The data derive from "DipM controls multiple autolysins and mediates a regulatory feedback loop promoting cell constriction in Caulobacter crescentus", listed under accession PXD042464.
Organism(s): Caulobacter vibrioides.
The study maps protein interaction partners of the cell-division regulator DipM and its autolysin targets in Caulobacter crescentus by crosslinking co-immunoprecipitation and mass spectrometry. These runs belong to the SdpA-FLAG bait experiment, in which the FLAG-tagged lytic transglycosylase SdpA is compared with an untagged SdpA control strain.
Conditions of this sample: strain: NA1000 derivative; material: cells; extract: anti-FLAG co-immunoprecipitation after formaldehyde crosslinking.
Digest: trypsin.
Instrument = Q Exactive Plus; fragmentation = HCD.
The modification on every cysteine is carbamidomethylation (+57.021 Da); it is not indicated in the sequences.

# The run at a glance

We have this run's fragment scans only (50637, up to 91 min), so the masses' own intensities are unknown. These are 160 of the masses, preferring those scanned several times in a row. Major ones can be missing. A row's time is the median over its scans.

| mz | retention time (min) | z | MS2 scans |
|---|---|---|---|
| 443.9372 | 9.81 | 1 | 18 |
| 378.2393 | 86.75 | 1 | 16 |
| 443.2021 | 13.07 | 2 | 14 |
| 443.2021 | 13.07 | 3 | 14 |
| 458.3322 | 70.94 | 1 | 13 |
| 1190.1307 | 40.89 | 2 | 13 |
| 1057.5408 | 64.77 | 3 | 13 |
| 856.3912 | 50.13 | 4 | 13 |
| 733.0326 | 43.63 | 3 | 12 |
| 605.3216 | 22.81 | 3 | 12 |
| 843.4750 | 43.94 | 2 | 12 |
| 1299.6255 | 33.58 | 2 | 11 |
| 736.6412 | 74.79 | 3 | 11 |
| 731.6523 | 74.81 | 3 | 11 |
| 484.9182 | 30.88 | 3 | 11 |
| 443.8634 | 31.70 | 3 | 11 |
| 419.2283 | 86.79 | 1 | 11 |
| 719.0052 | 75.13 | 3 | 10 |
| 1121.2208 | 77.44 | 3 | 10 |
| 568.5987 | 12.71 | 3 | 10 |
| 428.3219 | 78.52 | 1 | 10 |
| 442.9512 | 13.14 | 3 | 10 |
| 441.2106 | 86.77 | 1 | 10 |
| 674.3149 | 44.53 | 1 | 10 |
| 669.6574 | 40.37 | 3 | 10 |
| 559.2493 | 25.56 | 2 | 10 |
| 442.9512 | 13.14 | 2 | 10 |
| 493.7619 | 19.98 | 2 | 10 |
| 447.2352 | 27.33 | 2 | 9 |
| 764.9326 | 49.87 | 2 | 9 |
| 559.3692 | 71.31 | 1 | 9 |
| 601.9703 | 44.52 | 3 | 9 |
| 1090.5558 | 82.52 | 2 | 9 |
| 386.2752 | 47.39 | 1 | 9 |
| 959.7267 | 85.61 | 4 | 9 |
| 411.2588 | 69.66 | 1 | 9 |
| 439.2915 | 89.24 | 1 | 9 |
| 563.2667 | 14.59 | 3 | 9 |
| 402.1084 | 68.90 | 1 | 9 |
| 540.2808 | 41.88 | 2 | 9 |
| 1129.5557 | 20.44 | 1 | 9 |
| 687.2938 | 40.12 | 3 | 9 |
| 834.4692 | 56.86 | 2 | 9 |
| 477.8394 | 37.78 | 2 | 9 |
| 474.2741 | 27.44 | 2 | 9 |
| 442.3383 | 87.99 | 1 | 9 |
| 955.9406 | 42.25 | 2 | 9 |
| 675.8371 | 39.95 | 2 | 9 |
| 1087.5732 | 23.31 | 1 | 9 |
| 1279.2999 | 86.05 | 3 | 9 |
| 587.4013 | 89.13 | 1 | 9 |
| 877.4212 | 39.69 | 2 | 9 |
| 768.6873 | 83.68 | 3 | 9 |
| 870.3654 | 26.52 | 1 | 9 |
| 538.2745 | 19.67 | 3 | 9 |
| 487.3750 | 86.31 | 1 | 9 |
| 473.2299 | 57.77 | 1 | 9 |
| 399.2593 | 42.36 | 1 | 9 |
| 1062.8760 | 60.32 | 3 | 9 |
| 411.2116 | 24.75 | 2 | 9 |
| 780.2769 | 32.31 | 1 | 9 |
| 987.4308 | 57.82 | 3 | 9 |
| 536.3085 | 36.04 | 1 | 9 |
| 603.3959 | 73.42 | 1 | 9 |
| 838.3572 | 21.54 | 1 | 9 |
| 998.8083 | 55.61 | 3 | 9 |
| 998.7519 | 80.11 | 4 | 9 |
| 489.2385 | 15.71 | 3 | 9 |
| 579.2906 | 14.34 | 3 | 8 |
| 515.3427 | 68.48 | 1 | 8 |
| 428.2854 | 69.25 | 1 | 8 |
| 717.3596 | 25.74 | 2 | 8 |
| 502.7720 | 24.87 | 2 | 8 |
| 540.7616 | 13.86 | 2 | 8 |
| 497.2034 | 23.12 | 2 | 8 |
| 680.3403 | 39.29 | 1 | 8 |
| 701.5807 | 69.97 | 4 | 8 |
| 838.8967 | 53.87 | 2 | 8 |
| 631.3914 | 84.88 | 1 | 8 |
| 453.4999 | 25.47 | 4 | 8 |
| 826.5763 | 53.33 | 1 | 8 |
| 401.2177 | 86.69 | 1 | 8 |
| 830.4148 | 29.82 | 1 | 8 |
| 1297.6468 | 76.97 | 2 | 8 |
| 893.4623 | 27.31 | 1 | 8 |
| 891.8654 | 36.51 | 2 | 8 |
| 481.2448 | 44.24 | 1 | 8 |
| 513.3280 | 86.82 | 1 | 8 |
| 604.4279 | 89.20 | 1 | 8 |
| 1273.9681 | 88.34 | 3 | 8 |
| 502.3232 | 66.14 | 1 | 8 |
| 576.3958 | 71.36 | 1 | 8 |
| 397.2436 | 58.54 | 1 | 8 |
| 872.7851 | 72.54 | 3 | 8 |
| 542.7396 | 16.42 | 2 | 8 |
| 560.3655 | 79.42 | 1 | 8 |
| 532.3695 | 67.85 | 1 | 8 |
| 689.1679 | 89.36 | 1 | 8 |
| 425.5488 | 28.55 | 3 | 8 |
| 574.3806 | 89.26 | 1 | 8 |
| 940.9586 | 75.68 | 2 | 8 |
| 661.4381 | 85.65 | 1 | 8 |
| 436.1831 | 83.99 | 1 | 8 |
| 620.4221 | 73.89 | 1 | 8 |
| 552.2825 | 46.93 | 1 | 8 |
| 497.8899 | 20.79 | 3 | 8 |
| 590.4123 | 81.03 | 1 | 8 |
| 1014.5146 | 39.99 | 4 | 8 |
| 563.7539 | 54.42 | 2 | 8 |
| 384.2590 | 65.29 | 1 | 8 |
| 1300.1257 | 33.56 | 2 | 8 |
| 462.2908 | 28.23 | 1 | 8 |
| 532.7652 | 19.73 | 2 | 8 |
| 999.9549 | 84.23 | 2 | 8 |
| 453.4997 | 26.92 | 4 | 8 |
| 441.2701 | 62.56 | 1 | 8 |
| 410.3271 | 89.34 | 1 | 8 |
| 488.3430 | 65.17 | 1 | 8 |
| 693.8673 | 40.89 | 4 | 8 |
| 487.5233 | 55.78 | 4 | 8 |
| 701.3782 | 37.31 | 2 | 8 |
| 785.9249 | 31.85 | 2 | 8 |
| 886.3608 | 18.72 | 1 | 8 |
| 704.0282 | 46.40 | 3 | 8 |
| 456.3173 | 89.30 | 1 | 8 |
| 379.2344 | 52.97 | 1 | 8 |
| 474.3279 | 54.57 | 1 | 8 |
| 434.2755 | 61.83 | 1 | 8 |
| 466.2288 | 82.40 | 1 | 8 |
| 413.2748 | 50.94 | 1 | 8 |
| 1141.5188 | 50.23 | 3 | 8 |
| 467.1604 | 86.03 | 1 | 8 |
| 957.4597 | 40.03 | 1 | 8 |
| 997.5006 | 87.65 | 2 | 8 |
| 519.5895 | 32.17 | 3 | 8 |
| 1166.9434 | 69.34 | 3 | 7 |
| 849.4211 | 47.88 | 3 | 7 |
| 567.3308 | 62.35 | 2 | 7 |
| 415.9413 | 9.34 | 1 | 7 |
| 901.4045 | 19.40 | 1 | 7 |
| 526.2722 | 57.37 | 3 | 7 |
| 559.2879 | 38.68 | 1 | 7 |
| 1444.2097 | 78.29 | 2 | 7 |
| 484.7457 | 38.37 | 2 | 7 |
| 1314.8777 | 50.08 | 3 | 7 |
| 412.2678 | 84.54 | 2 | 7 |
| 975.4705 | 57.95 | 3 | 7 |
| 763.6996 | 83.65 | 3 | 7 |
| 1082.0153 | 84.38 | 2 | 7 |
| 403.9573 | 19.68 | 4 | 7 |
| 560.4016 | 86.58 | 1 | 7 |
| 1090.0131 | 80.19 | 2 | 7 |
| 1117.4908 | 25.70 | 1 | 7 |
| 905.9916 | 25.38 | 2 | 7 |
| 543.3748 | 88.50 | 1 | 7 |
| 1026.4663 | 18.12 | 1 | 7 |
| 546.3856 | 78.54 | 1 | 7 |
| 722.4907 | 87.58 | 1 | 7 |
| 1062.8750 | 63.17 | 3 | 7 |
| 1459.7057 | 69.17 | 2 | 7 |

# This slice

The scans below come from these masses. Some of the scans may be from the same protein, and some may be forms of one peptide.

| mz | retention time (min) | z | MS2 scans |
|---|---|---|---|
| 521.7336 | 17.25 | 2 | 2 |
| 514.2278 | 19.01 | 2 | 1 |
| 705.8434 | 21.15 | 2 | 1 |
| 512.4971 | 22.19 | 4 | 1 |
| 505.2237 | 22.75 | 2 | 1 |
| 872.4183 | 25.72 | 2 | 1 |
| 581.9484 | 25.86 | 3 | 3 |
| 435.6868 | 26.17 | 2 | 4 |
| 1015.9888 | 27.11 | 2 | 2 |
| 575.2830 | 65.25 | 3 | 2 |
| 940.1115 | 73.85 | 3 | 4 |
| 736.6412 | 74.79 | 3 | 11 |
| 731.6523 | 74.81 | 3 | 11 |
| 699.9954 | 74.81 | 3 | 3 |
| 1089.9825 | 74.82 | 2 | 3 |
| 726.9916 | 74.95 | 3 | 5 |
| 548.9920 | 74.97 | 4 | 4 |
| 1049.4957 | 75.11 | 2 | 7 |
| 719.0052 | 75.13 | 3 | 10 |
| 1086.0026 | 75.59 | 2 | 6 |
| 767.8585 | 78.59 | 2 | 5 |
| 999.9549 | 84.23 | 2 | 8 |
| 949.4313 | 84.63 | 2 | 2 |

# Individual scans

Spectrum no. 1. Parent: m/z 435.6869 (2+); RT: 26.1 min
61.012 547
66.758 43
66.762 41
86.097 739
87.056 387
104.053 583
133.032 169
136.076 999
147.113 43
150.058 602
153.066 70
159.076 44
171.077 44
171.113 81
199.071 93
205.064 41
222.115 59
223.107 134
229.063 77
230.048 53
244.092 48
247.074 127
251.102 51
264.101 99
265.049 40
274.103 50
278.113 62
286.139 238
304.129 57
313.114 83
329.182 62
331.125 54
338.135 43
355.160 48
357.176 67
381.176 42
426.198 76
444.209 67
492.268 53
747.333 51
Ions assigned: 150.06 y1 +M, 264.10 y2 +N, 171.11 b2 +LG, 286.14 b3 +D, 357.18 b4 +A, 444.21 b5 +S, 247.07 y2-NH3, 426.20 b5-H2O, 329.18 a4, 159.08 internal AS, 223.11 internal SY-CO, 244.09 internal GDA, 251.10 internal SY, 274.10 internal DAS, 278.11 internal YN, 331.13 internal GDAS, 86.10 immonium L/I, 87.06 immonium N, 104.05 immonium M, 136.08 immonium Y
Top hit: LGDASYNM (99%)
Source protein: Soluble lytic murein transglycosylase SdpA (sdpA, A0A0H3C7P1)

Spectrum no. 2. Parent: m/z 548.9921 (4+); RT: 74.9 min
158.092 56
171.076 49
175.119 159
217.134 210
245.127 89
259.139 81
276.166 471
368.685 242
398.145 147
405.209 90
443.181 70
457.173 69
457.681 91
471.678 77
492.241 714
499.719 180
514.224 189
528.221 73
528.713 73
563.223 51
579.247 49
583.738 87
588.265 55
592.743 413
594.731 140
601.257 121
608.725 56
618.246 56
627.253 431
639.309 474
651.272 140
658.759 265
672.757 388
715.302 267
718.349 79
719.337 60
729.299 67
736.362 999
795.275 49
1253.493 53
Ions assigned: 175.12 y1 +R, 276.17 y2 +T, 405.21 y3 +E, 492.24 y4 +S, 639.31 y5 +F, 736.36 y6 +P, 368.69 y6++, 158.09 y1-NH3, 259.14 y2-NH3, 718.35 y6-H2O, 719.34 y6-NH3, 217.13 internal PF-CO, 245.13 internal PF
Top hit: GASTDPLDFIECIPFSETR with a calcium ion in place of two protons (+37.947 Da) (unlocalised) (40%) or something else (60%)
Source protein: Soluble lytic murein transglycosylase SdpA (sdpA, A0A0H3C7P1), if the peptide is right

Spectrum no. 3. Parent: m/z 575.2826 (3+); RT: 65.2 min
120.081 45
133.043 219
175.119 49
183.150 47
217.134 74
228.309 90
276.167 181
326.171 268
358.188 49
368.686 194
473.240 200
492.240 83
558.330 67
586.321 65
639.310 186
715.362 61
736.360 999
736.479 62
Ions assigned: 175.12 y1 +R, 276.17 y2 +T, 492.24 y4 +SE, 639.31 y5 +F, 736.36 y6 +P, 368.69 y6++, 326.17 b3 +PLD, 473.24 b4 +F, 586.32 b5 +I, 715.36 b6 +E, 183.15 a2, 558.33 a5, 120.08 immonium F, 133.04 immonium C(cam)
Top hit: PLDFIECIPFSETR (99%)
Source protein: Soluble lytic murein transglycosylase SdpA (sdpA, A0A0H3C7P1)

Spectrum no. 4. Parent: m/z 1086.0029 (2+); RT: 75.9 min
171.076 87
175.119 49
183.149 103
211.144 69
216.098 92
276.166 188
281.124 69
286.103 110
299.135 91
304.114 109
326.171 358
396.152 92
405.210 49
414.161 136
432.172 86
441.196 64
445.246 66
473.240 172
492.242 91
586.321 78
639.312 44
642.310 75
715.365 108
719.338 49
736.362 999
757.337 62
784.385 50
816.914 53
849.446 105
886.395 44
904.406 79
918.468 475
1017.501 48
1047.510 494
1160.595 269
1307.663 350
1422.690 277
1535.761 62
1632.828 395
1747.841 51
Ions assigned: -
Top hit: no peptide assigned

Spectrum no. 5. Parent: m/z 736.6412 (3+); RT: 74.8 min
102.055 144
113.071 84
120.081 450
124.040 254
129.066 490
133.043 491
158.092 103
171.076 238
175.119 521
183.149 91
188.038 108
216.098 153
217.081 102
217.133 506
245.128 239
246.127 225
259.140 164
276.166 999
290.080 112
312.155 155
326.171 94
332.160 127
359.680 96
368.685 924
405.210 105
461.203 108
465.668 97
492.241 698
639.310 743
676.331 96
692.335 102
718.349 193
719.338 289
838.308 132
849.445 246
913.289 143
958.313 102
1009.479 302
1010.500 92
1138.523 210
Compared with scan 3, the neutral mass is about 484.08 Da heavier. The peaks in common include that scan's y1, y2, y4, y5 and y6++.
Ions assigned: 175.12 y1 +R, 276.17 y2 +T, 405.21 y3 +E, 492.24 y4 +S, 639.31 y5 +F, 368.69 y6++ +P, 849.45 y7 +I, 1009.48 y8 +C, 1138.52 y9 +E, 129.07 b2 +GA, 216.10 b3 +S, 158.09 y1-NH3, 259.14 y2-NH3, 718.35 y6-H2O, 719.34 y6-NH3, 359.68 y6-H2O++, 217.08 internal TD, 217.13 internal PF-CO, 245.13 internal PF, 290.08 internal EC, 326.17 internal DPL, 332.16 internal PFS, 461.20 internal PFSE, 102.06 immonium E, 120.08 immonium F, 133.04 immonium C(cam)
Top hit: GASTDPLDFIECIPFSETR + an iron(III) ion in place of three protons (+52.911 Da) (site open) (90%)
Source protein: Soluble lytic murein transglycosylase SdpA (sdpA, A0A0H3C7P1)

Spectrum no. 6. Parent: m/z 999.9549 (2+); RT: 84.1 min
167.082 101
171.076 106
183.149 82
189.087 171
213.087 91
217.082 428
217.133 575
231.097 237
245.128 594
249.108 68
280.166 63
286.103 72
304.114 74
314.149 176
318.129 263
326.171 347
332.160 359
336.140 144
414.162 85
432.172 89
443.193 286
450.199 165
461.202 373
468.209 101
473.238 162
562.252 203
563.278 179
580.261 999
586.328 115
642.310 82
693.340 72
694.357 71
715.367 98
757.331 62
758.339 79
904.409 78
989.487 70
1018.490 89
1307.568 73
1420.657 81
Ions assigned: 249.11 y2 +ET, 336.14 y3 +S, 580.26 y5 +PF, 693.34 y6 +I, 432.17 b5, 642.31 b7 +PL, 757.33 b8 +D, 904.41 b9 +F, 231.10 y2-H2O, 318.13 y3-H2O, 562.25 y5-H2O, 414.16 b5-H2O, 286.10 internal STD-H2O, 304.11 internal STD, 314.15 internal PFS-H2O, 326.17 internal DPL, 332.16 internal PFS, 461.20 internal PFSE, 473.24 internal PLDF, 586.33 internal PLDFI, 715.37 internal PLDFIE
Top hit: GASTDPLDFIECIPFSET (90%)
Source protein: Soluble lytic murein transglycosylase SdpA (sdpA, A0A0H3C7P1)

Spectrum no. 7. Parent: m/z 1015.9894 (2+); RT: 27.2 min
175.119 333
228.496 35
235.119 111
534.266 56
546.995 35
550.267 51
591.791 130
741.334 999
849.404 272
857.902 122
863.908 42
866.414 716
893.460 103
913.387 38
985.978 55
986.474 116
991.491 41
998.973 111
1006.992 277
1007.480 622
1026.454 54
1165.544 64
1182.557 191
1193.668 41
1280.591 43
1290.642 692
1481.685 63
Ions assigned: 175.12 y1 +R, 741.33 y6, 913.39 y8 +GD, 1026.45 y9 +L, 1182.56 y10 +R, 591.79 y10++, 866.41 y15++, 534.27 b5, 849.40 b8 +SID, 1290.64 b12, 1165.54 y10-NH3, 1280.59 y11-NH3, 857.90 y15-NH3++, 1006.99 prec-H2O++, 1007.48 prec-NH3++, 235.12 internal PH
Top hit: LGEPHSIDRLGDASYNMR (90%)
Source protein: Soluble lytic murein transglycosylase SdpA (sdpA, A0A0H3C7P1)

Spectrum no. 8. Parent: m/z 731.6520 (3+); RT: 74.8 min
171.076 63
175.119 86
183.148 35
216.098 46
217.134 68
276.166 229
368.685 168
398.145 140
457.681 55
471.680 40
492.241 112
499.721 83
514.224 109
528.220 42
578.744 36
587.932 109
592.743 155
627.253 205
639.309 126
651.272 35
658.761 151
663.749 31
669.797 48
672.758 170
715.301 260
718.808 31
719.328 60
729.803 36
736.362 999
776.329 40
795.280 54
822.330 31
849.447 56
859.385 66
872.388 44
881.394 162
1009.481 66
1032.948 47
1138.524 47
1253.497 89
Against scan 5, this peptide measures about 14.97 Da lighter. Recurring here: that scan's y1, y2, y4, y5, y6++, y7, y8 and y9.
Ions assigned: 175.12 y1 +R, 276.17 y2 +T, 492.24 y4 +SE, 639.31 y5 +F, 736.36 y6 +P, 368.69 y6++, 849.45 y7 +I, 1009.48 y8 +C, 1138.52 y9 +E, 776.33 y12++ +D(ca)FI, 881.39 y14++ +PL, 1032.95 y17++ +STD, 216.10 b3 +GAS, 795.28 b8, 872.39 y14-H2O++
Top hit: GASTDPLDFIECIPFSETR plus a calcium ion in place of two protons (+37.947 Da), site not determined (90%)
Source protein: Soluble lytic murein transglycosylase SdpA (sdpA, A0A0H3C7P1)

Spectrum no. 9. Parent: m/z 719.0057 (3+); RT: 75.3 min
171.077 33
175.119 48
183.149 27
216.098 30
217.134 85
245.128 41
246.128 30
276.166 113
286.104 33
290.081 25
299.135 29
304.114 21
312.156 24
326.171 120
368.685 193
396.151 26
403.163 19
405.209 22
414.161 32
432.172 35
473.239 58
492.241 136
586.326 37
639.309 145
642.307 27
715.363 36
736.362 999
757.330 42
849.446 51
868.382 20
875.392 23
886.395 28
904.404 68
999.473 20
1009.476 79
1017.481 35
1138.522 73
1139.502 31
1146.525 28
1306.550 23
Compared with scan 8, the neutral mass is about 37.94 Da lighter. Shared peaks include that scan's y2, y4, y5, y6, y6++, y7, y8 and y9. Moved by the same mass: that scan's b8 to 757.33.
Ions assigned: 175.12 y1 +R, 276.17 y2 +T, 405.21 y3 +E, 492.24 y4 +S, 639.31 y5 +F, 736.36 y6 +P, 368.69 y6++, 849.45 y7 +I, 1009.48 y8 +C, 1138.52 y9 +E, 216.10 b3 +GAS, 432.17 b5 +TD, 642.31 b7 +PL, 757.33 b8 +D, 904.40 b9 +F, 1017.48 b10 +I, 1146.53 b11 +E, 1306.55 b12 +C, 299.14 b4-H2O, 414.16 b5-H2O, 886.40 b9-H2O, 999.47 b10-H2O, 217.13 internal PF-CO, 245.13 internal PF, 286.10 internal STD-H2O, 290.08 internal EC, 304.11 internal STD, 326.17 internal DPL, 403.16 internal IEC, 473.24 internal PLDF, 586.33 internal PLDFI, 715.36 internal PLDFIE
Top hit: GASTDPLDFIECIPFSETR (99%)
Source protein: Soluble lytic murein transglycosylase SdpA (sdpA, A0A0H3C7P1)

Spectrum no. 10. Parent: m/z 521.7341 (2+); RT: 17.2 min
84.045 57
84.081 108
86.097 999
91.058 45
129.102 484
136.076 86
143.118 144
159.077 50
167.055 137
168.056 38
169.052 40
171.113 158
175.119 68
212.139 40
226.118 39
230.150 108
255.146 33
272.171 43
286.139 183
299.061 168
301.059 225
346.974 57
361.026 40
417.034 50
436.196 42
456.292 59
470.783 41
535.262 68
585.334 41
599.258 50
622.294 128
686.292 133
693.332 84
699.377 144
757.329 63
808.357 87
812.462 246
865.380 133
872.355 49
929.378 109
Against scan 1, the neutral mass is about 172.09 Da heavier. Recurring here: scan 1's b2 and b3. Shifted by that mass: scan 1's y2 to 436.20 (y3 here).
Ions assigned: 175.12 y1 +R, 436.20 y3 +NM(ox), 599.26 y4 +Y, 686.29 y5 +S, 757.33 y6 +A, 872.36 y7 +D, 929.38 y8 +G, 171.11 b2 +LG, 286.14 b3 +D, 535.26 y4-CH4SO, 622.29 y5-CH4SO, 693.33 y6-CH4SO, 808.36 y7-CH4SO, 865.38 y8-CH4SO, 143.12 a2, 159.08 internal AS, 86.10 immonium L/I, 136.08 immonium Y
Top hit: LGDASYNM(ox)R (99%)
Source protein: Soluble lytic murein transglycosylase SdpA (sdpA, A0A0H3C7P1)
Apparently also in the isolation window: TKLNELAPR/2 at m/z 521.31, with 230.15 b2, 272.17 y2, 456.29 y4, 585.33 y5, 699.38 y6, 812.46 y7

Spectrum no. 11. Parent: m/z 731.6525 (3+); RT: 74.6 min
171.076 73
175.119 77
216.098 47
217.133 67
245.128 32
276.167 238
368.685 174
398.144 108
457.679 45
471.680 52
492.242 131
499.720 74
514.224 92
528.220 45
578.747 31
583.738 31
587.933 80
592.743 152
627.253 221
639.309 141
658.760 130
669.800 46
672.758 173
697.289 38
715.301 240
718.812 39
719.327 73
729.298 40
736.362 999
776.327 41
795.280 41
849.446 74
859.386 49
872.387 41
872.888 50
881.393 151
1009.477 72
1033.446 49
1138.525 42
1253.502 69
The same precursor as scan 8 and at about the same time. Recurring here: that scan's y5, y6, y6++, y7, y8, y9, y12++ and y14++.
Ions assigned: 175.12 y1 +R, 276.17 y2 +T, 492.24 y4 +SE, 639.31 y5 +F, 736.36 y6 +P, 368.69 y6++, 849.45 y7 +I, 1009.48 y8 +C, 1138.53 y9 +E, 776.33 y12++ +D(ca)FI, 881.39 y14++ +PL, 216.10 b3 +GAS, 795.28 b8, 872.39 y14-H2O++, 872.89 y14-NH3++, 217.13 internal PF-CO, 245.13 internal PF
Top hit: GASTDPLDFIECIPFSETR, carrying a calcium ion in place of two protons (+37.947 Da) at an undetermined site (90%)
Source protein: Soluble lytic murein transglycosylase SdpA (sdpA, A0A0H3C7P1)

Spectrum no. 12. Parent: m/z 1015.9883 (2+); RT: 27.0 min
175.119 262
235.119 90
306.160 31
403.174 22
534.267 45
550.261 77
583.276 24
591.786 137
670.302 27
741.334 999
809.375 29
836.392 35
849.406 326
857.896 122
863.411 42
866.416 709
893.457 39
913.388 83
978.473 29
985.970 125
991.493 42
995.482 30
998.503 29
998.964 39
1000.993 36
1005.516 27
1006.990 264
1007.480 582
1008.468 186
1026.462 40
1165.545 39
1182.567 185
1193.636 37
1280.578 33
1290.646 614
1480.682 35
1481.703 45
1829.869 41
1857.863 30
The same precursor as scan 7 and at about the same time. Shared peaks include that scan's b12, y1, y6, y8, y9, y10, y10++ and y15++.
Ions assigned: 175.12 y1 +R, 306.16 y2 +M, 583.28 y4 +YN, 670.30 y5 +S, 741.33 y6 +A, 913.39 y8 +GD, 1026.46 y9 +L, 1182.57 y10 +R, 591.79 y10++, 866.42 y15++, 534.27 b5, 849.41 b8 +SID, 1005.52 b9 +R, 1290.65 b12 +LGD, 863.41 b16++, 403.17 y3-NH3, 1008.47 y9-H2O, 1165.55 y10-NH3, 1280.58 y11-NH3, 1480.68 y13-NH3, 809.38 y14-NH3++, 857.90 y15-NH3++, 1006.99 prec-H2O++, 1007.48 prec-NH3++, 235.12 internal PH, 550.26 internal PHSID
Top hit: LGEPHSIDRLGDASYNMR (99%)
Source protein: Soluble lytic murein transglycosylase SdpA (sdpA, A0A0H3C7P1)

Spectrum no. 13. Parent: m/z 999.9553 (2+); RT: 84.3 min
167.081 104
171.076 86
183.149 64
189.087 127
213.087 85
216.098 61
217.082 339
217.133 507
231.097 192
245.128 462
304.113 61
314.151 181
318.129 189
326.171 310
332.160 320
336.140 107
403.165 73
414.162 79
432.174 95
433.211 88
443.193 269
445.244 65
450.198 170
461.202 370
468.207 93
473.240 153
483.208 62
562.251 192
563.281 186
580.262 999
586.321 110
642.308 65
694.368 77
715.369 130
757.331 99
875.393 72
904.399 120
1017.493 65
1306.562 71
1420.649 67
The same precursor as scan 6 and at about the same time. Recurring here: that scan's b5, b7, b8, b9, y3 and y5.
Ions assigned: 336.14 y3 +SET, 483.21 y4 +F, 580.26 y5 +P, 216.10 b3 +GAS, 432.17 b5 +TD, 642.31 b7 +PL, 757.33 b8 +D, 904.40 b9 +F, 1017.49 b10 +I, 1306.56 b12 +EC, 231.10 y2-H2O, 318.13 y3-H2O, 562.25 y5-H2O, 414.16 b5-H2O, 304.11 internal STD, 314.15 internal PFS-H2O, 326.17 internal DPL, 332.16 internal PFS, 403.17 internal IEC, 445.24 internal IPFS, 461.20 internal PFSE, 473.24 internal PLDF, 586.32 internal PLDFI, 715.37 internal PLDFIE
Top hit: GASTDPLDFIECIPFSET (99%)
Source protein: Soluble lytic murein transglycosylase SdpA (sdpA, A0A0H3C7P1)

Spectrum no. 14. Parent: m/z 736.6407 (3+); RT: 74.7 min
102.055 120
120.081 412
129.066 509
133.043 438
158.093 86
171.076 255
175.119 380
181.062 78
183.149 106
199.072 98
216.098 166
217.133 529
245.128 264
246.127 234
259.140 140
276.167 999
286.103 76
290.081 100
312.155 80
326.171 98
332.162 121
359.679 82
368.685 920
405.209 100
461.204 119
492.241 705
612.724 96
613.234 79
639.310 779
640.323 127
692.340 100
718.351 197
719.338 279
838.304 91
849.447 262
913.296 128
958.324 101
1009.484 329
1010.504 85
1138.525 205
Same precursor as scan 5 and at about the same time. The peaks in common include that scan's y2, y3, y4, y5, y6++, y7, y8 and y9.
Ions assigned: 175.12 y1 +R, 276.17 y2 +T, 405.21 y3 +E, 492.24 y4 +S, 639.31 y5 +F, 368.69 y6++ +P, 849.45 y7 +I, 1009.48 y8 +C, 1138.53 y9 +E, 129.07 b2 +GA, 216.10 b3 +S, 158.09 y1-NH3, 259.14 y2-NH3, 718.35 y6-H2O, 719.34 y6-NH3, 359.68 y6-H2O++, 217.13 internal PF-CO, 245.13 internal PF, 290.08 internal EC, 326.17 internal DPL, 332.16 internal PFS, 461.20 internal PFSE, 102.06 immonium E, 120.08 immonium F, 133.04 immonium C(cam)
Top hit: GASTDPLDFIECIPFSETR + an iron(III) ion in place of three protons (+52.911 Da) (site open) (90%)
Source protein: Soluble lytic murein transglycosylase SdpA (sdpA, A0A0H3C7P1)

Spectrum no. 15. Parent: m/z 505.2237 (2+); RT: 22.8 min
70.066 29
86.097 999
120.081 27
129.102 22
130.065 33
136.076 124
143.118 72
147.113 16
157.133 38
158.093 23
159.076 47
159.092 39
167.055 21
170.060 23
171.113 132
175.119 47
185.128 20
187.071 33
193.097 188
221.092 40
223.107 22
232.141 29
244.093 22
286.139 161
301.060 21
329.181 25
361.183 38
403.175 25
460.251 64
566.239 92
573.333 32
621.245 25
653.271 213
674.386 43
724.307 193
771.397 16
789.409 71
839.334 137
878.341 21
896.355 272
Compared with scan 10, the neutral mass is about 33.02 Da lighter. The peaks in common include scan 10's b2, b3 and y1. Moved by the same mass: scan 10's y3 to 403.18, y4 to 566.24, y5 to 653.27, y6 to 724.31, y7 to 839.33.
Ions assigned: 175.12 y1 +R, 403.18 y3 +N(-nh3)M, 566.24 y4 +Y, 653.27 y5 +S, 724.31 y6 +A, 839.33 y7 +D, 896.36 y8 +G, 171.11 b2 +LG, 286.14 b3 +D, 158.09 y1-NH3, 878.34 y8-H2O, 143.12 a2, 159.08 internal AS, 187.07 internal DA, 244.09 internal GDA, 86.10 immonium L/I, 136.08 immonium Y
Top hit: LGDASYN(-nh3)MR (70%) or something else (30%)
Source protein: Soluble lytic murein transglycosylase SdpA (sdpA, A0A0H3C7P1), if the peptide is right

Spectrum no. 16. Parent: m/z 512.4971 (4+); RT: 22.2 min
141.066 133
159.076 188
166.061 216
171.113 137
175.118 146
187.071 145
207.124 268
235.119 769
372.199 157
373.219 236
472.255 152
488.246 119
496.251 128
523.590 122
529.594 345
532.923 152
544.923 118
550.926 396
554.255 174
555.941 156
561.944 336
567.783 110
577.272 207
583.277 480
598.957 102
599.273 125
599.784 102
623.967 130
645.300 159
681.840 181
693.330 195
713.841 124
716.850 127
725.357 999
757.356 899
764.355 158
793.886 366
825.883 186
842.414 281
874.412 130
Relative to scan 7, the neutral mass is about 16.00 Da heavier. Shared peaks include scan 7's y1. Moved by the same mass, divided by the ion's charge: scan 7's y10++ to 599.78, y15++ to 874.41.
Ions assigned: 175.12 y1 +R, 599.78 y10++, 713.84 y12++ +ID, 757.36 y13++ +S, 825.88 y14++ +H, 550.93 y14+++, 874.41 y15++ +P, 583.28 y15+++, 645.30 y17+++ +GE, 171.11 b2 +LG, 372.20 y3-CH4SO, 693.33 y6-CH4SO, 567.78 y10-CH4SO++, 681.84 y12-CH4SO++, 725.36 y13-CH4SO++, 793.89 y14-CH4SO++, 842.41 y15-CH4SO++
Top hit: LGEPHSIDRLGDASYNM(ox)R (90%)
Source protein: Soluble lytic murein transglycosylase SdpA (sdpA, A0A0H3C7P1)

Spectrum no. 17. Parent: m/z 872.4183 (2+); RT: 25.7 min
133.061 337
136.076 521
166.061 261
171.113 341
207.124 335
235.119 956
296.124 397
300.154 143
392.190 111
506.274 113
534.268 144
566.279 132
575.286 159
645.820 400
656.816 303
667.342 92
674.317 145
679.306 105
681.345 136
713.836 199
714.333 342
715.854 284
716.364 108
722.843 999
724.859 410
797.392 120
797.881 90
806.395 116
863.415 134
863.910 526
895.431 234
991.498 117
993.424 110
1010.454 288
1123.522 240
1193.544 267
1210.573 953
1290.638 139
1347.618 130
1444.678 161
Relative to scan 12, the neutral mass is about 287.14 Da lighter. Recurring here: that scan's b5 and b12. Moved by the same mass, divided by the ion's charge: that scan's y10 to 895.43 (y8 here), y15++ to 722.84 (y13++ here).
Ions assigned: 133.06 y1 +N, 296.12 y2 +Y, 895.43 y8, 1010.45 y9 +D, 1123.52 y10 +I, 1210.57 y11 +S, 1347.62 y12 +H, 674.32 y12++, 1444.68 y13 +P, 722.84 y13++, 171.11 b2 +LG, 300.15 b3 +E, 534.27 b5 +PH, 1290.64 b12, 645.82 b12++, 681.35 b13++ +A, 724.86 b14++ +S, 806.40 b15++ +Y, 993.42 y9-NH3, 1193.54 y11-NH3, 713.84 y13-H2O++, 714.33 y13-NH3++, 716.36 b7-H2O, 715.85 b14-H2O++, 797.39 b15-H2O++, 797.88 b15-NH3++, 506.27 a5, 863.42 prec-H2O++, 863.91 prec-NH3++, 207.12 internal PH-CO, 235.12 internal PH, 136.08 immonium Y
Top hit: LGEPHSIDRLGDASYN (99%)
Source protein: Soluble lytic murein transglycosylase SdpA (sdpA, A0A0H3C7P1)

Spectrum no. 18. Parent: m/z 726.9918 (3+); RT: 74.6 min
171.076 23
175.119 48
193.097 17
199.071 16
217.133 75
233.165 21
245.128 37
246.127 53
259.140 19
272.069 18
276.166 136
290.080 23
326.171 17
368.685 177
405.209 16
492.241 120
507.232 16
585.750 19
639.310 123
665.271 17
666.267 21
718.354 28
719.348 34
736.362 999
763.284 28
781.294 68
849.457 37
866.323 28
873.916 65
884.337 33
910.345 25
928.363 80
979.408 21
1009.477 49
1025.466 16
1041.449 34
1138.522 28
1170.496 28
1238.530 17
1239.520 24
Against scan 9, the neutral mass is about 23.96 Da heavier. Recurring here: that scan's y2, y3, y4, y5, y6, y6++, y8 and y9. Shifted by that mass: that scan's b7 to 666.27, b8 to 781.29, b9 to 928.36, b10 to 1041.45, b11 to 1170.50.
Ions assigned: 175.12 y1 +R, 276.17 y2 +T, 405.21 y3 +E, 492.24 y4 +S, 639.31 y5 +F, 736.36 y6 +P, 368.69 y6++, 1009.48 y8 +CI, 1138.52 y9 +E, 666.27 b7, 781.29 b8 +D, 928.36 b9 +F, 1041.45 b10 +I, 1170.50 b11 +E, 259.14 y2-NH3, 718.35 y6-H2O, 763.28 b8-H2O, 910.35 b9-H2O, 217.13 internal PF-CO, 245.13 internal PF, 272.07 internal EC-H2O, 290.08 internal EC, 326.17 internal PLD
Top hit: GASTDPLDFIECIPFSETR with an aluminium ion in place of three protons (+23.958 Da) (unlocalised) (90%)
Source protein: Soluble lytic murein transglycosylase SdpA (sdpA, A0A0H3C7P1)

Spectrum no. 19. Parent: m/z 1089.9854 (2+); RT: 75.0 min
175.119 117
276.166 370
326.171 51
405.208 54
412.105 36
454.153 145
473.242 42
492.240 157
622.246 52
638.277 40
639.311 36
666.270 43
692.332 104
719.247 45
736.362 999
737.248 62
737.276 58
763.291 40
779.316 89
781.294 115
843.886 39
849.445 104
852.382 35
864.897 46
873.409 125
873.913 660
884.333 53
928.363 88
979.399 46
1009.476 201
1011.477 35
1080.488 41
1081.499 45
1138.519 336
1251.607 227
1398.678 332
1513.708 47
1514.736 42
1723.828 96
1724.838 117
The same neutral mass as scan 18, at another charge and at about the same time. The peaks in common include that scan's y1, y2, y3, y4, y5, y6, y8 and y9.
Ions assigned: 175.12 y1 +R, 276.17 y2 +T, 405.21 y3 +E, 492.24 y4 +S, 639.31 y5 +F, 736.36 y6 +P, 849.45 y7 +I, 1009.48 y8 +C, 1138.52 y9 +E, 1251.61 y10 +I, 1398.68 y11 +F, 1513.71 y12 +D, 1723.83 y14 +PL, 666.27 b7, 781.29 b8 +D, 928.36 b9 +F, 638.28 a7, 326.17 internal PLD, 473.24 internal PLDF, 1724.84 y14 isotope
Top hit: GASTDPLDFIECIPFSETR with an aluminium ion in place of three protons (+23.958 Da) (unlocalised) (90%)
Source protein: Soluble lytic murein transglycosylase SdpA (sdpA, A0A0H3C7P1)

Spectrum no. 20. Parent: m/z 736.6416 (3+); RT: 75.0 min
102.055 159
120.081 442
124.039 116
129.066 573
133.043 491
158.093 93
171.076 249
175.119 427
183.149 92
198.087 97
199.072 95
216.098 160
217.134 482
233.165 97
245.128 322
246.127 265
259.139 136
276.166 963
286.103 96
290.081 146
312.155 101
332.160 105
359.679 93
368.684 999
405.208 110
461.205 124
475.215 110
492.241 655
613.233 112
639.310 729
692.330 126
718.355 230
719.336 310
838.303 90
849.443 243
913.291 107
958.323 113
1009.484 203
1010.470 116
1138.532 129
The same precursor as scan 5 and at about the same time. A modification may sit on another residue here, which would move the fragments between the two sites. The peaks in common include scan 5's y2, y3, y4, y5, y6++, y7, y8 and y9.
Ions assigned: 175.12 y1 +R, 276.17 y2 +T, 405.21 y3 +E, 492.24 y4 +S, 639.31 y5 +F, 368.68 y6++ +P, 849.44 y7 +I, 1009.48 y8 +C, 1138.53 y9 +E, 129.07 b2 +GA, 216.10 b3 +S, 158.09 y1-NH3, 259.14 y2-NH3, 475.22 y4-NH3, 718.36 y6-H2O, 719.34 y6-NH3, 359.68 y6-H2O++, 198.09 b3-H2O, 217.13 internal PF-CO, 245.13 internal PF, 290.08 internal EC, 332.16 internal PFS, 461.21 internal PFSE, 102.06 immonium E, 120.08 immonium F, 133.04 immonium C(cam)
Top hit: GASTDPLDFIECIPFSETR with an iron(III) ion in place of three protons (+52.911 Da) (unlocalised) (90%)
Source protein: Soluble lytic murein transglycosylase SdpA (sdpA, A0A0H3C7P1)

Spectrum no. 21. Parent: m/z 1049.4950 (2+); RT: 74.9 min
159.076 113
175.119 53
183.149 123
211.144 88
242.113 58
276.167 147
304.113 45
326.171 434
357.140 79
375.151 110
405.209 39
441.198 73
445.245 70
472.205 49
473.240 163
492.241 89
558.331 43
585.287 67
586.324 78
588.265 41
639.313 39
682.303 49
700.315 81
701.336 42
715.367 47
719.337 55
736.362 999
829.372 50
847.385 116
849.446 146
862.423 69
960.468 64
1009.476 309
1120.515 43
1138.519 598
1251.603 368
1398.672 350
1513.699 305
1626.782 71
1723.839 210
Relative to scan 9, this peptide measures about 57.02 Da lighter. The peaks in common include that scan's y2, y3, y4, y5, y6, y7, y8 and y9. Moved by the same mass: that scan's b3 to 159.08 (b2 here), b5 to 375.15 (b4 here), b7 to 585.29 (b6 here), b8 to 700.32 (b7 here), b9 to 847.39 (b8 here).
Ions assigned: 175.12 y1 +R, 276.17 y2 +T, 405.21 y3 +E, 492.24 y4 +S, 639.31 y5 +F, 736.36 y6 +P, 849.45 y7 +I, 1009.48 y8 +C, 1138.52 y9 +E, 1251.60 y10 +I, 1398.67 y11 +F, 1513.70 y12 +D, 1626.78 y13 +L, 1723.84 y14 +P, 862.42 y14++, 159.08 b2 +AS, 375.15 b4 +TD, 472.21 b5 +P, 585.29 b6 +L, 700.32 b7 +D, 847.39 b8 +F, 960.47 b9 +I, 719.34 y6-NH3, 1120.52 y9-H2O, 242.11 b3-H2O, 357.14 b4-H2O, 682.30 b7-H2O, 829.37 b8-H2O, 183.15 internal PL-CO, 211.14 internal PL, 304.11 internal STD, 326.17 internal DPL, 441.20 internal DPLD, 445.25 internal IPFS, 473.24 internal PLDF, 586.32 internal PLDFI, 715.37 internal PLDFIE
Top hit: ASTDPLDFIECIPFSETR (99%)
Source protein: Soluble lytic murein transglycosylase SdpA (sdpA, A0A0H3C7P1)

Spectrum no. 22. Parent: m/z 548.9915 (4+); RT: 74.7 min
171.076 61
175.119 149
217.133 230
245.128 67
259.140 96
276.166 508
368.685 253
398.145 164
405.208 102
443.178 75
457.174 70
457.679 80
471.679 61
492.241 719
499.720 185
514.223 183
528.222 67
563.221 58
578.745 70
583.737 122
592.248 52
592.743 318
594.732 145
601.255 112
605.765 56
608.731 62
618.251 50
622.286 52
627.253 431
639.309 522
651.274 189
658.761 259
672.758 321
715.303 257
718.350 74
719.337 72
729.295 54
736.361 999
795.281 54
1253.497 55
Ions assigned: 175.12 y1 +R, 276.17 y2 +T, 405.21 y3 +E, 492.24 y4 +S, 639.31 y5 +F, 736.36 y6 +P, 368.69 y6++, 795.28 b8, 259.14 y2-NH3, 622.29 y5-NH3, 718.35 y6-H2O, 719.34 y6-NH3, 217.13 internal PF-CO, 245.13 internal PF
Top hit: GASTDPLDFIECIPFSETR with a calcium ion in place of two protons (+37.947 Da); the site is not settled (40%) or something else (60%)
Source protein: Soluble lytic murein transglycosylase SdpA (sdpA, A0A0H3C7P1), if the peptide is right

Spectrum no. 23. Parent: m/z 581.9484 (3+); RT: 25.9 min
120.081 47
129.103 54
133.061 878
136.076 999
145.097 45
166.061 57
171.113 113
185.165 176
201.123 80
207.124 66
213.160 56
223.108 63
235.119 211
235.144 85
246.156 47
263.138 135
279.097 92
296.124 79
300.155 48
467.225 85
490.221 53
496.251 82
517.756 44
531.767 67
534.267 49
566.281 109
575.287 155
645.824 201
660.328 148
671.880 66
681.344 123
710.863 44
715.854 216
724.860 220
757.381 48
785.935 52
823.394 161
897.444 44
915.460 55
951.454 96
Same neutral mass as scan 17, at another charge and at about the same time. Recurring here: that scan's b2, b3, b5, b12++, b13++, b14++, y1 and y2.
Ions assigned: 133.06 y1 +N, 296.12 y2 +Y, 171.11 b2 +LG, 300.16 b3 +E, 534.27 b5 +PH, 645.82 b12++, 681.34 b13++ +A, 724.86 b14++ +S, 279.10 y2-NH3, 715.85 b14-H2O++, 201.12 internal SI, 207.12 internal PH-CO, 235.12 internal PH, 136.08 immonium Y
Top hit: LGEPHSIDRLGDASYN (90%)
Source protein: Soluble lytic murein transglycosylase SdpA (sdpA, A0A0H3C7P1)

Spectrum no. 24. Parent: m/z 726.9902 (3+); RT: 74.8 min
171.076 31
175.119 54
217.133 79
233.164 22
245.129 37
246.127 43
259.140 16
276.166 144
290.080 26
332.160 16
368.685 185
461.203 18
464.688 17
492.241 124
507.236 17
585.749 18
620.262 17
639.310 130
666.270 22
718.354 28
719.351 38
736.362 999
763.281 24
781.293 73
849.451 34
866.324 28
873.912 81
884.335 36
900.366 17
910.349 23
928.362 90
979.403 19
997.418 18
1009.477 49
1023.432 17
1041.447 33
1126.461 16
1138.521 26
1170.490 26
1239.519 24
Same precursor as scan 18 and at about the same time. Shared peaks include that scan's y1, y2, y4, y5, y6, y6++, y8 and y9.
Ions assigned: 175.12 y1 +R, 276.17 y2 +T, 492.24 y4 +SE, 639.31 y5 +F, 736.36 y6 +P, 368.69 y6++, 849.45 y7 +I, 1009.48 y8 +C, 1138.52 y9 +E, 666.27 b7, 781.29 b8 +D, 928.36 b9 +F, 1041.45 b10 +I, 1170.49 b11 +E, 259.14 y2-NH3, 718.35 y6-H2O, 763.28 b8-H2O, 910.35 b9-H2O, 1023.43 b10-H2O, 900.37 a9, 217.13 internal PF-CO, 245.13 internal PF, 290.08 internal EC, 332.16 internal PFS, 461.20 internal PFSE
Top hit: GASTDPLDFIECIPFSETR with an aluminium ion in place of three protons (+23.958 Da); the site is not settled (90%)
Source protein: Soluble lytic murein transglycosylase SdpA (sdpA, A0A0H3C7P1)

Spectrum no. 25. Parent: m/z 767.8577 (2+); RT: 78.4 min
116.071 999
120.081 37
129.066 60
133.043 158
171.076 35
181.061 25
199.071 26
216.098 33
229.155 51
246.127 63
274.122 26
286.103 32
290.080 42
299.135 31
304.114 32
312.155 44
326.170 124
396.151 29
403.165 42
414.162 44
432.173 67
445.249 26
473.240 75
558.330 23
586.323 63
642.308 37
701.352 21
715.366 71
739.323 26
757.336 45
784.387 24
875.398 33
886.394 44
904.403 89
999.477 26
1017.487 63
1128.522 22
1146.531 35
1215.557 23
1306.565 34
Against scan 6, this peptide measures about 464.19 Da lighter. Shared peaks include that scan's b5, b7, b8 and b9. Shifted by that mass: that scan's y5 to 116.07 (y1 here).
Ions assigned: 116.07 y1 +P, 229.16 y2 +I, 129.07 b2 +GA, 216.10 b3 +S, 432.17 b5 +TD, 642.31 b7 +PL, 757.34 b8 +D, 904.40 b9 +F, 1017.49 b10 +I, 1146.53 b11 +E, 1306.57 b12 +C, 875.40 y7-H2O, 299.14 b4-H2O, 414.16 b5-H2O, 739.32 b8-H2O, 886.39 b9-H2O, 999.48 b10-H2O, 1128.52 b11-H2O, 246.13 internal CI-CO, 274.12 internal CI, 286.10 internal STD-H2O, 290.08 internal EC, 304.11 internal STD, 326.17 internal DPL, 403.17 internal IEC, 473.24 internal PLDF, 586.32 internal PLDFI, 715.37 internal PLDFIE, 120.08 immonium F, 133.04 immonium C(cam)
Top hit: GASTDPLDFIECIP (99%)
Source protein: Soluble lytic murein transglycosylase SdpA (sdpA, A0A0H3C7P1)

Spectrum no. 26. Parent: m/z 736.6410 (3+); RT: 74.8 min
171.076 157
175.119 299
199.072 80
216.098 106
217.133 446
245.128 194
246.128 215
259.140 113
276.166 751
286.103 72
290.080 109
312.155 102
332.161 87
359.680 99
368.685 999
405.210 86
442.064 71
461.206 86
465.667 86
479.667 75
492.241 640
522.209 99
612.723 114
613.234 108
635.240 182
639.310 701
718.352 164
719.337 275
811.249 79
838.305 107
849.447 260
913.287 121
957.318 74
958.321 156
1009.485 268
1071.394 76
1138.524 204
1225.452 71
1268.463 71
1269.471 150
Same precursor as scan 5 and at about the same time. A modification may sit on another residue here, which would move the fragments between the two sites. Recurring here: that scan's y2, y3, y4, y5, y6++, y7, y8 and y9.
Ions assigned: 175.12 y1 +R, 276.17 y2 +T, 405.21 y3 +E, 492.24 y4 +S, 639.31 y5 +F, 368.69 y6++ +P, 849.45 y7 +I, 1009.49 y8 +C, 1138.52 y9 +E, 216.10 b3 +GAS, 957.32 b9, 259.14 y2-NH3, 718.35 y6-H2O, 719.34 y6-NH3, 359.68 y6-H2O++, 217.13 internal PF-CO, 245.13 internal PF, 290.08 internal EC, 332.16 internal PFS, 461.21 internal PFSE
Top hit: GASTDPLDFIECIPFSETR plus an iron(III) ion in place of three protons (+52.911 Da), site not determined (90%)
Source protein: Soluble lytic murein transglycosylase SdpA (sdpA, A0A0H3C7P1)

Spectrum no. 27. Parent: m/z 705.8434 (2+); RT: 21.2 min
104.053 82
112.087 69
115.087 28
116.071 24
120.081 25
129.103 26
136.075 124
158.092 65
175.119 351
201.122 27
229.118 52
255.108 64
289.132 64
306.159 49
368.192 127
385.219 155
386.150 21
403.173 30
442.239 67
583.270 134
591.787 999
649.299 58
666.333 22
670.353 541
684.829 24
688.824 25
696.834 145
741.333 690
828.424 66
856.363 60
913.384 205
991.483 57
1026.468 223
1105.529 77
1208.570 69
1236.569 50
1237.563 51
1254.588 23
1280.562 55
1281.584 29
Compared with scan 12, the neutral mass is about 620.29 Da lighter. Shared peaks include scan 12's y1, y2, y4, y6, y8, y9 and y10++. Moved by the same mass: that scan's b8 to 229.12 (b2 here), b9 to 385.22 (b3 here), b12 to 670.35 (b6 here).
Ions assigned: 175.12 y1 +R, 306.16 y2 +M, 583.27 y4 +YN, 741.33 y6 +AS, 856.36 y7 +D, 913.38 y8 +G, 1026.47 y9 +L, 591.79 y10++ +R, 649.30 y11++ +D, 229.12 b2 +ID, 385.22 b3 +R, 670.35 b6 +LGD, 828.42 b8 +AS, 991.48 b9 +Y, 1105.53 b10 +N, 1236.57 b11 +M, 158.09 y1-NH3, 289.13 y2-NH3, 403.17 y3-NH3, 1280.56 y11-NH3, 368.19 b3-NH3, 201.12 a2, 1208.57 a11, 696.83 prec-H2O++, 442.24 internal DRLG, 104.05 immonium M, 112.09 immonium R-NH3, 136.08 immonium Y, 1237.56 b11 isotope
Top hit: IDRLGDASYNMR (99%)
Source protein: Soluble lytic murein transglycosylase SdpA (sdpA, A0A0H3C7P1)

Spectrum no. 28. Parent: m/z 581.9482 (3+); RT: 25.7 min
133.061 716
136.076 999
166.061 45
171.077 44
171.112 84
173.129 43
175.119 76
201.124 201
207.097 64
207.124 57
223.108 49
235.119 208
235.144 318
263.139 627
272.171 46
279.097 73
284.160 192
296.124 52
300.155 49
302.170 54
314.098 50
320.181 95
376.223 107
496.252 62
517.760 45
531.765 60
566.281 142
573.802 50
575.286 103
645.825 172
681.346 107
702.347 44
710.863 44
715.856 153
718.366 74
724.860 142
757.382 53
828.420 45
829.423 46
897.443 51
The same precursor as scan 23 and at about the same time. The peaks in common include scan 23's b2, b3, b12++, b13++, b14++, y1 and y2.
Ions assigned: 133.06 y1 +N, 296.12 y2 +Y, 171.11 b2 +LG, 300.16 b3 +E, 645.83 b12++, 681.35 b13++ +A, 724.86 b14++ +S, 279.10 y2-NH3, 715.86 b14-H2O++, 173.13 internal SI-CO, 201.12 internal SI, 207.12 internal PH-CO, 235.12 internal PH, 136.08 immonium Y
Top hit: LGEPHSIDRLGDASYN (90%)
Source protein: Soluble lytic murein transglycosylase SdpA (sdpA, A0A0H3C7P1)

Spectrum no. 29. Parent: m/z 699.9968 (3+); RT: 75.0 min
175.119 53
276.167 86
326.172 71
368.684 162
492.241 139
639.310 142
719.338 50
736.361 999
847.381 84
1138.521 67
Same neutral mass as scan 21, at another charge and at about the same time. The peaks in common include that scan's b8, y1, y2, y4, y5, y6 and y9.
Ions assigned: 175.12 y1 +R, 276.17 y2 +T, 492.24 y4 +SE, 639.31 y5 +F, 736.36 y6 +P, 368.68 y6++, 1138.52 y9 +ECI, 847.38 b8, 719.34 y6-NH3, 326.17 internal DPL
Top hit: ASTDPLDFIECIPFSETR (90%)
Source protein: Soluble lytic murein transglycosylase SdpA (sdpA, A0A0H3C7P1)

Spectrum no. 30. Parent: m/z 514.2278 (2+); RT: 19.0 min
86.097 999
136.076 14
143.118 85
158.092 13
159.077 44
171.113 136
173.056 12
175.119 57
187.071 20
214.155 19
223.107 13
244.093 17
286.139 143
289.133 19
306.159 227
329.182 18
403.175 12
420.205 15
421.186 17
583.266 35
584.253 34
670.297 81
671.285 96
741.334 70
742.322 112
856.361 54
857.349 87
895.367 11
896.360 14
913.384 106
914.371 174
Relative to scan 10, the neutral mass is about 15.01 Da lighter. Shared peaks include that scan's b2, b3 and y1. Moved by the same mass: that scan's y3 to 421.19, y4 to 584.25, y5 to 671.29, y6 to 742.32, y7 to 857.35.
Ions assigned: 175.12 y1 +R, 306.16 y2 +M, 421.19 y3 +N(deam), 584.25 y4 +Y, 671.29 y5 +S, 742.32 y6 +A, 857.35 y7 +D, 914.37 y8 +G, 171.11 b2 +LG, 286.14 b3 +D, 158.09 y1-NH3, 289.13 y2-NH3, 403.18 y3-H2O, 896.36 y8-H2O, 143.12 a2, 159.08 internal AS, 173.06 internal GD, 187.07 internal DA, 244.09 internal GDA, 86.10 immonium L/I, 136.08 immonium Y
Top hit: LGDASYN(deam)MR (95%)
Source protein: Soluble lytic murein transglycosylase SdpA (sdpA, A0A0H3C7P1)

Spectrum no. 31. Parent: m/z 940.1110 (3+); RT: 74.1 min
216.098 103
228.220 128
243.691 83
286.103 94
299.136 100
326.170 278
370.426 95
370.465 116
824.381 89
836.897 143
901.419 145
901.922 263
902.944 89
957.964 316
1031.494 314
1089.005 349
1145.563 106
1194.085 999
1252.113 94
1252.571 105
Compared with scan 11, the neutral mass is about 625.38 Da heavier. The peaks in common include scan 11's b3. Moved by the same mass, divided by the ion's charge: that scan's y12++ to 1089.01 (y17++ here), y14++ to 1194.09 (y19++ here).
Ions assigned: 836.90 y13++, 901.42 y14++ +E, 957.96 y15++ +I, 1031.49 y16++ +F, 1089.01 y17++ +D, 1145.56 y18++ +L, 1194.09 y19++ +P, 216.10 b3 +GAS, 299.14 b4-H2O, 326.17 internal DPL, 901.92 y14++ isotope
Top hit: GASTDPLDFIECIPFSETRNYVMR (90%)
Source protein: Soluble lytic murein transglycosylase SdpA (sdpA, A0A0H3C7P1)

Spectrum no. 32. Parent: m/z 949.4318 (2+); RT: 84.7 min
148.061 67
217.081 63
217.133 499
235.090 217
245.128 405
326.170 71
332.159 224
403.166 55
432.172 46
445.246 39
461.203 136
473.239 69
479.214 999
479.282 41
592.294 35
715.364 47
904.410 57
Against scan 6, this peptide measures about 101.05 Da lighter. The peaks in common include that scan's b5 and b9. Shifted by that mass: scan 6's y2 to 148.06 (y1 here), y3 to 235.09 (y2 here), y5 to 479.21 (y4 here), y6 to 592.29 (y5 here).
Ions assigned: 148.06 y1 +E, 235.09 y2 +S, 479.21 y4 +PF, 592.29 y5 +I, 432.17 b5, 904.41 b9, 217.08 y2-H2O, 461.20 y4-H2O, 217.13 internal PF-CO, 245.13 internal PF, 326.17 internal DPL, 332.16 internal PFS, 403.17 internal IEC, 445.25 internal IPFS, 473.24 internal PLDF, 715.36 internal PLDFIE
Top hit: GASTDPLDFIECIPFSE (90%)
Source protein: Soluble lytic murein transglycosylase SdpA (sdpA, A0A0H3C7P1)

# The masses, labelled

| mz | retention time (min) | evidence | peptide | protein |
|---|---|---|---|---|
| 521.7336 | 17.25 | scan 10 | LGDASYNM(ox)R | sdpA |
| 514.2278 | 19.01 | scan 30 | LGDASYN(deam)MR | sdpA |
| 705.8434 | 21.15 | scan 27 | IDRLGDASYNMR | sdpA |
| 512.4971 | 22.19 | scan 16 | LGEPHSIDRLGDASYNM(ox)R | sdpA |
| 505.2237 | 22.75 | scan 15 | LGDASYN(-nh3)MR (uncertain) | sdpA, if the peptide is right |
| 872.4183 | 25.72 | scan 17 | LGEPHSIDRLGDASYN | sdpA |
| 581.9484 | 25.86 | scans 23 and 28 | LGEPHSIDRLGDASYN | sdpA |
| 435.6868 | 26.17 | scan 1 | LGDASYNM | sdpA |
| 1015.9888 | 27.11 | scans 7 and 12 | LGEPHSIDRLGDASYNMR | sdpA |
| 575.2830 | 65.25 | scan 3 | PLDFIECIPFSETR | sdpA |
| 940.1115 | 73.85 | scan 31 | GASTDPLDFIECIPFSETRNYVMR | sdpA |
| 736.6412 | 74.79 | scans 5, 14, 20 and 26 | GASTDPLDFIECIPFSETR plus an iron(III) ion in place of three protons (+52.911 Da), site not determined | sdpA |
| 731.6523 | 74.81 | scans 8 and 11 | GASTDPLDFIECIPFSETR plus a calcium ion in place of two protons (+37.947 Da), site not determined | sdpA |
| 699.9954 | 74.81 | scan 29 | ASTDPLDFIECIPFSETR | sdpA |
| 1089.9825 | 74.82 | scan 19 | GASTDPLDFIECIPFSETR and an aluminium ion in place of three protons (+23.958 Da), position not fixed by the fragments | sdpA |
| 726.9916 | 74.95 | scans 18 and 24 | GASTDPLDFIECIPFSETR plus an aluminium ion in place of three protons (+23.958 Da), site not determined | sdpA |
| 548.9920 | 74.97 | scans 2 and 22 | GASTDPLDFIECIPFSETR with a calcium ion in place of two protons (+37.947 Da) (unlocalised) (only a guess) | sdpA, if the peptide is right |
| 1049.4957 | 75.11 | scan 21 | ASTDPLDFIECIPFSETR | sdpA |
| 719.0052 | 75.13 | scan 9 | GASTDPLDFIECIPFSETR | sdpA |
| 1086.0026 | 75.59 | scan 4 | unassigned | - |
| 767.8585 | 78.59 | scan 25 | GASTDPLDFIECIP | sdpA |
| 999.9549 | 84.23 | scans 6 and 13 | GASTDPLDFIECIPFSET | sdpA |
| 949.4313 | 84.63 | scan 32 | GASTDPLDFIECIPFSE | sdpA |

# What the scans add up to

- Scans 1, 3, 5, 6, 7, 8, 9, 10, 11, 12, 13, 14, 16, 17, 18, 19, 20, 21, 23, 24, 25, 26, 27, 28, 29, 30, 31 and 32: 12 peptides of Soluble lytic murein transglycosylase SdpA (sdpA, A0A0H3C7P1). These scans cover residues 570-587 and 630-653 of its 699 residues. Scans 2, 15 and 22 may belong here too.